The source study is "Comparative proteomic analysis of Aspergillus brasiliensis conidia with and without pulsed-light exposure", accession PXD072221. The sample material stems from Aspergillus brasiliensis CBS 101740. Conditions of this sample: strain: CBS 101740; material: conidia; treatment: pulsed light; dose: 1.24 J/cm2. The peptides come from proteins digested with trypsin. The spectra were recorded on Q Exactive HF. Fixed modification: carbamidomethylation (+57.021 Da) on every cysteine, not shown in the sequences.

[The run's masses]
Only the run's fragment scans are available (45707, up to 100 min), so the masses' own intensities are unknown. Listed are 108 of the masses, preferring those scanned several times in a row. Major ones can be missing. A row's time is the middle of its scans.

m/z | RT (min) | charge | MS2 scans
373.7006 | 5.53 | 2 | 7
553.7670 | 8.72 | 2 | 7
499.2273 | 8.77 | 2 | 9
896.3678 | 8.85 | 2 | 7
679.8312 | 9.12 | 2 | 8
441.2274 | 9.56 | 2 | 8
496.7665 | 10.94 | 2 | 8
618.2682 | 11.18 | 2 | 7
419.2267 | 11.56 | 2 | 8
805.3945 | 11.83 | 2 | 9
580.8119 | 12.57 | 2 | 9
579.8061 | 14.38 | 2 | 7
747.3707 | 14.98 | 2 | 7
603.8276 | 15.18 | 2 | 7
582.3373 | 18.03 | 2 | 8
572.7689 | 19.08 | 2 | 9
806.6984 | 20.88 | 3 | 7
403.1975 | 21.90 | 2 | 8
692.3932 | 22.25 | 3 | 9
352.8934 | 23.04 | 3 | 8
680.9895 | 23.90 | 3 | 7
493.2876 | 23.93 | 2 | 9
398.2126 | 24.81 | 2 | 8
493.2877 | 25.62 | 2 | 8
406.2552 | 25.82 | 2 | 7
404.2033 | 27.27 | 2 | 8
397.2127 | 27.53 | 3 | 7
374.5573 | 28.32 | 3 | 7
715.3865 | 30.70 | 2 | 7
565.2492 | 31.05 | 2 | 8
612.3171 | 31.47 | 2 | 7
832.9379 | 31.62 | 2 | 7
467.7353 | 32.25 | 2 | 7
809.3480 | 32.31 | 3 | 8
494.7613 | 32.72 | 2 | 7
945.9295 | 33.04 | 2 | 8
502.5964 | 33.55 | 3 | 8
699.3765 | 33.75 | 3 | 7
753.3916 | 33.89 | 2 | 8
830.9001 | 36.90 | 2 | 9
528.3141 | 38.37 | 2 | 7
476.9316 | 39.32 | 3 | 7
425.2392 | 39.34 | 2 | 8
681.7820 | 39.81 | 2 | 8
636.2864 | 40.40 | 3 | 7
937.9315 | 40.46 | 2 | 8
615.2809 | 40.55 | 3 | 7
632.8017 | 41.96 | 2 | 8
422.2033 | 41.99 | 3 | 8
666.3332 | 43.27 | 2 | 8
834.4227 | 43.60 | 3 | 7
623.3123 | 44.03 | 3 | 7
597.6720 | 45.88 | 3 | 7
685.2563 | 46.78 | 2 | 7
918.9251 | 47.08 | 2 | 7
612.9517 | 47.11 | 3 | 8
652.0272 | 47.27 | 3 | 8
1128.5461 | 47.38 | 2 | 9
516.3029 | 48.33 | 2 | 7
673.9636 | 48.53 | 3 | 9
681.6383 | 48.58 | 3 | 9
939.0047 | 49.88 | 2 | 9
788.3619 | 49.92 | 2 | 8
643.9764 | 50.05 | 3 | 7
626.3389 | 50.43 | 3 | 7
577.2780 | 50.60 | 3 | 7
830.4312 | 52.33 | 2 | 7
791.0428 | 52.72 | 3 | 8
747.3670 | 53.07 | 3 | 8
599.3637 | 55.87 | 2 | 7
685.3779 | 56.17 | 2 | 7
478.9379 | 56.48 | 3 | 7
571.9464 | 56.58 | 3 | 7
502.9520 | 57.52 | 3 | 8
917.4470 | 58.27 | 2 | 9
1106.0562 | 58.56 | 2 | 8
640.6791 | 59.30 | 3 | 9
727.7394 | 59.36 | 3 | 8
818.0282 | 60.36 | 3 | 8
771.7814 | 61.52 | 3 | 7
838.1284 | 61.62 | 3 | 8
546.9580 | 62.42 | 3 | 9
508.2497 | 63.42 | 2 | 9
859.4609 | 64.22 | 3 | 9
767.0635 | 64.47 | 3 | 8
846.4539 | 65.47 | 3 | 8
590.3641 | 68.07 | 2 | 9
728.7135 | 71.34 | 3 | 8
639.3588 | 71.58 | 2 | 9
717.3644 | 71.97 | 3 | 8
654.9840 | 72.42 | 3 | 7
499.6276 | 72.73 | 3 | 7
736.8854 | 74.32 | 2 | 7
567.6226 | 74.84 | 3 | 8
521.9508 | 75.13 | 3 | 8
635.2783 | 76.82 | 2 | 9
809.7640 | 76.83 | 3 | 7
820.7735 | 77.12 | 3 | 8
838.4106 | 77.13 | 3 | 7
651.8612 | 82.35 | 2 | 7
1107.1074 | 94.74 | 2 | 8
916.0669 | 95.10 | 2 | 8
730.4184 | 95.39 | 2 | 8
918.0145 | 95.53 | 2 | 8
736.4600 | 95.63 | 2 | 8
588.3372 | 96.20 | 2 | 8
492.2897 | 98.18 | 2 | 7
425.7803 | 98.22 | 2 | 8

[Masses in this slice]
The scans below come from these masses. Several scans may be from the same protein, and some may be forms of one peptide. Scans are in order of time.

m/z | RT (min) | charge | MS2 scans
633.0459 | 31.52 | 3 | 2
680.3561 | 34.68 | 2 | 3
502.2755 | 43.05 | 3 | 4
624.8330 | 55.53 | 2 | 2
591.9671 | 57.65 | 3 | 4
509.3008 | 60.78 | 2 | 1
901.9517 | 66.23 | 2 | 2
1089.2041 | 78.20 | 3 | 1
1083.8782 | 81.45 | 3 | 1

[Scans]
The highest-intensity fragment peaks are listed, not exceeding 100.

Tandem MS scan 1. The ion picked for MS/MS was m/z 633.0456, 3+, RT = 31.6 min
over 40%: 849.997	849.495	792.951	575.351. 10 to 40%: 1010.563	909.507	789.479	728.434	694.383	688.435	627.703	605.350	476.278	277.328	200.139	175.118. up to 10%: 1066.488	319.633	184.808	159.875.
Peak identities:
- y(1), 175.118
- b(2), 200.139
- y(4), 476.278
- y(5), 575.351
- b(11) 2+, 605.350
- y(6), 688.435
- y(13) 2+, 728.434
- y(7), 789.479
- y(14) 2+, 792.951
- y(15) 2+, 849.495
- y(15) 2+ iso1, 849.997
Peptide candidates:
- AKIERPGKDLTIVTLSR: confident

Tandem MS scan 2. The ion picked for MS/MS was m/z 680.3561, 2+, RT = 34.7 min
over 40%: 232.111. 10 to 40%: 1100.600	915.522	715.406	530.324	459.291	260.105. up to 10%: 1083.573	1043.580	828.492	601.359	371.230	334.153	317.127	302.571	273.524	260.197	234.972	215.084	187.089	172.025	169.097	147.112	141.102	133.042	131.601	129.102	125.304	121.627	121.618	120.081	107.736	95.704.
Peak identities:
- y(1)-H2O, 129.102
- a(1), 133.042
- y(1), 147.112
- a(2), 232.111
- b(2), 260.105
- y(2), 260.197
- b(3), 317.127
- y(3)-NH3, 371.230
- y(4), 459.291
- y(5), 530.324
- y(6), 601.359
- y(7), 715.406
- y(8), 828.492
- y(9), 915.522
- y(10), 1043.580
- y(11)-NH3, 1083.573
- y(11), 1100.600
Peptide candidates:
- CVGQSLNAAAQLK: confident

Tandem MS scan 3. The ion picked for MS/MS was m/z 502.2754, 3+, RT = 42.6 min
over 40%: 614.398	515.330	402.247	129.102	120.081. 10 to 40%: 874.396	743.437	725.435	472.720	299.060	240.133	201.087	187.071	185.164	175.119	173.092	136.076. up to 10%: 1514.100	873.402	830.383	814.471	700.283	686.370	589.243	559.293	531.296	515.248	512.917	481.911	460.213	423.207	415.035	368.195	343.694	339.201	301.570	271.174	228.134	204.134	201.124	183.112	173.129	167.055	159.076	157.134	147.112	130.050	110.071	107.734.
Peak identities:
- b(2)-H2O 2+, 120.081
- Y immonium, 136.076
- internal DA-CO, 159.076
- internal AE-CO, 173.092
- y(1), 175.119
- internal DA, 187.071
- internal AE, 201.087
- internal IN, 228.134
- b(2)-NH3, 240.133
- y(2)-NH3, 271.174
- y(3), 402.247
- b(4)-NH3, 460.213
- y(4), 515.330
- b(5)-NH3, 559.293
- y(5), 614.398
- y(6)-H2O, 725.435
- y(6), 743.437
- y(7), 814.471
- b(8)-H2O, 873.402
- b(8)-NH3, 874.396
Peptide candidates:
- QKYGVDAEVINLR: confident

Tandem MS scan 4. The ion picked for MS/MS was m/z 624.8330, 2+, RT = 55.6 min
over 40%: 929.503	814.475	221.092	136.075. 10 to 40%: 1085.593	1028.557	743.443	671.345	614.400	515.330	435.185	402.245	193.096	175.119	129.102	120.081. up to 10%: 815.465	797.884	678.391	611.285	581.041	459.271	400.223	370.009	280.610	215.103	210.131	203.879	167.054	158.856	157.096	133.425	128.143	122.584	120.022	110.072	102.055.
Against scan 3, this peptide measures about 256.15 Da lighter. The peaks in common include scan 3's y(1), y(3), y(4), y(5), y(6) and y(7).
Peak identities:
- E immonium, 102.055
- internal GV-CO, 129.102
- Y immonium, 136.075
- internal GV, 157.096
- y(1), 175.119
- a(2), 193.096
- internal VD, 215.103
- b(2), 221.092
- y(3), 402.245
- b(4), 435.185
- y(4), 515.330
- y(5), 614.400
- y(6), 743.443
- y(7), 814.475
- y(8), 929.503
- y(10), 1085.593
Peptide candidates:
- YGVDAEVINLR: confident

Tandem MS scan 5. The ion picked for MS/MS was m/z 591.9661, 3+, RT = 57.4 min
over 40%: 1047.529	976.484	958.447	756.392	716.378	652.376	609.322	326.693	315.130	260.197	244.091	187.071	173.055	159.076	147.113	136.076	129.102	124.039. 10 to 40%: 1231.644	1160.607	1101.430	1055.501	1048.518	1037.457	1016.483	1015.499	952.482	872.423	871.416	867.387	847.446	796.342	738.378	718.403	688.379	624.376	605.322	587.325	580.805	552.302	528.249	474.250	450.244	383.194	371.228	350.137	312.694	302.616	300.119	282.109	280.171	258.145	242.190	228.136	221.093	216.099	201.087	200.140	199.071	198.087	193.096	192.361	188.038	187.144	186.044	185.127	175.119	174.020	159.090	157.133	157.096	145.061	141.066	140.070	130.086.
Peak identities:
- y(1)-H2O, 129.102
- y(1)-NH3, 130.086
- y(1), 147.113
- a(2), 159.076
- b(2), 187.071
- internal NEA, 315.130
- y(10) 2+, 580.805
- y(5), 605.322
- y(6), 718.403
- y(7), 847.446
- y(8), 976.484
- y(9), 1047.529
- y(10), 1160.607
- y(11), 1231.644
Peptide candidates:
- DALNEALAEELESNKK: confident

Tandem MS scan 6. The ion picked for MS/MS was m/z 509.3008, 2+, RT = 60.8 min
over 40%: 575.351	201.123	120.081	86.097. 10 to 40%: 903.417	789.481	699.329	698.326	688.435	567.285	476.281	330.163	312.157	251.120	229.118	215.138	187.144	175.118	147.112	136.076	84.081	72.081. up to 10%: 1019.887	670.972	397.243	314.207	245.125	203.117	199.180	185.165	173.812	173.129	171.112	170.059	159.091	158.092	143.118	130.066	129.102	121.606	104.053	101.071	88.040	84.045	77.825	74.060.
Relative to scan 1, the neutral mass is about 879.53 Da lighter. Recurring here: that scan's y(1), y(4), y(5), y(6) and y(7).
Peak identities:
- V immonium, 72.081
- T immonium, 74.060
- L/I immonium, 86.097
- a(1), 88.040
- y(1)-NH3, 158.092
- y(1), 175.118
- internal LT-CO, 187.144
- a(2), 201.123
- internal LT, 215.138
- b(2), 229.118
- y(2)-NH3, 245.125
- b(3)-H2O, 312.157
- internal TIV, 314.207
- b(3), 330.163
- y(4), 476.281
- y(5), 575.351
- y(6), 688.435
- y(7), 789.481
Peptide candidates:
- DLTIVTLSR: confident

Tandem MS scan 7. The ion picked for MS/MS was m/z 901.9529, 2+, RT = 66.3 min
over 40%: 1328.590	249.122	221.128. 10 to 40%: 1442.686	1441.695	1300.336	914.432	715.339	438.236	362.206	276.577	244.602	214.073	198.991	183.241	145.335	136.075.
Peak identities:
- Y immonium, 136.075
- a(2), 221.128
- b(2), 249.122
- b(3), 362.206
- y(4), 438.236
- y(6), 715.339
- y(8), 914.432
- y(13), 1441.695
Peptide candidates:
- TFILGEEVAQYNGAYK: fairly confident

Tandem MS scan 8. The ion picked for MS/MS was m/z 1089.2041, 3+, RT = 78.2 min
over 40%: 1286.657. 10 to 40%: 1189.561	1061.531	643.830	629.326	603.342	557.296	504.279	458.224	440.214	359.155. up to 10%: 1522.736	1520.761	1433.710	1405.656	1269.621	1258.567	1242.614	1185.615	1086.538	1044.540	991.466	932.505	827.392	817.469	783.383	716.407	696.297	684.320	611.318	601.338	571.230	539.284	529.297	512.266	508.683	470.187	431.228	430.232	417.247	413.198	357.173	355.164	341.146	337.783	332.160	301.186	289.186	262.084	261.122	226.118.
Peak identities:
- internal PQ, 226.118
- internal PY, 261.122
- internal NM[+15.9949], 262.084
- y(3), 289.186
- internal PYA, 332.160
- internal PQE, 355.164
- internal TGAE, 359.155
- y(4), 417.247
- a(5), 430.232
- internal PYAV, 431.228
- b(5)-H2O, 440.214
- b(5), 458.224
- internal PQED, 470.187
- y(5), 504.279
- a(6), 529.297
- b(6)-H2O, 539.284
- b(6), 557.296
- y(6), 603.342
- internal PTPYAV, 629.326
- y(12) 2+, 643.830
- internal PQEDTI, 684.320
- y(8), 817.469
- y(9), 932.505
- y(10)-NH3, 1044.540
- y(10), 1061.531
- b(11), 1086.538
- b(12), 1185.615
- b(13), 1242.614
- y(12)-NH3, 1269.621
- y(12), 1286.657
- y(13), 1433.710
- y(14), 1520.761
Peptide candidates:
- VTGAEVPTPYAVGLENM[+15.9949]SFPQEDTIVSQAAK: confident

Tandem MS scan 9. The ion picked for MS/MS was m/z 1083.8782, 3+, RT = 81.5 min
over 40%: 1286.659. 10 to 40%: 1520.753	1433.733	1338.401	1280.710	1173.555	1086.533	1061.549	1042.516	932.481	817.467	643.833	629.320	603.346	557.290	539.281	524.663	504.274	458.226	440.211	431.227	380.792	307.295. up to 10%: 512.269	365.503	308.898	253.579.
Relative to scan 8, the neutral mass is about 15.98 Da lighter. The peaks in common include scan 8's y(5), y(6), y(8), y(10), y(12), y(12) 2+, y(13) and y(14).
Peak identities:
- internal PYAV, 431.227
- b(5)-H2O, 440.211
- b(5), 458.226
- y(5), 504.274
- b(6)-H2O, 539.281
- b(6), 557.290
- y(6), 603.346
- y(12) 2+, 643.833
- y(8), 817.467
- y(10), 1061.549
- b(11), 1086.533
- y(12), 1286.659
- y(13), 1433.733
- y(14), 1520.753
Peptide candidates:
- VTGAEVPTPYAVGLENMSFPQEDTIVSQAAK: fairly confident

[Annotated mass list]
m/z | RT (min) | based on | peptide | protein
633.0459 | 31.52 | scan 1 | AKIERPGKDLTIVTLSR | Pyruvate dehydrogenase E1 component subunit beta (A0A1L9UUK3)
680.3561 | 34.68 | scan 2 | CVGQSLNAAAQLK | Pyruvate dehydrogenase E1 component subunit beta (A0A1L9UUK3)
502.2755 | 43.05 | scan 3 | QKYGVDAEVINLR | Pyruvate dehydrogenase E1 component subunit beta (A0A1L9UUK3)
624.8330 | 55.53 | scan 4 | YGVDAEVINLR | Pyruvate dehydrogenase E1 component subunit beta (A0A1L9UUK3)
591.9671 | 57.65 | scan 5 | DALNEALAEELESNKK | Pyruvate dehydrogenase E1 component subunit beta (A0A1L9UUK3)
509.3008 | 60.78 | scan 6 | DLTIVTLSR | Pyruvate dehydrogenase E1 component subunit beta (A0A1L9UUK3)
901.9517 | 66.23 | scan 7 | TFILGEEVAQYNGAYK | Pyruvate dehydrogenase E1 component subunit beta (A0A1L9UUK3)
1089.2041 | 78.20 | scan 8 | VTGAEVPTPYAVGLENM[+15.9949]SFPQEDTIVSQAAK | Pyruvate dehydrogenase E1 component subunit beta (A0A1L9UUK3)
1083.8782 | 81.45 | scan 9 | VTGAEVPTPYAVGLENMSFPQEDTIVSQAAK | Pyruvate dehydrogenase E1 component subunit beta (A0A1L9UUK3)

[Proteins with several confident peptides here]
- Scans 1, 2, 3, 4, 5, 6, 7, 8 and 9: 8 peptides of Pyruvate dehydrogenase E1 component subunit beta (ASPBRDRAFT_119327, A0A1L9UUK3). These scans cover residues 55-86, 246-288 and 343-373 of its 377 residues.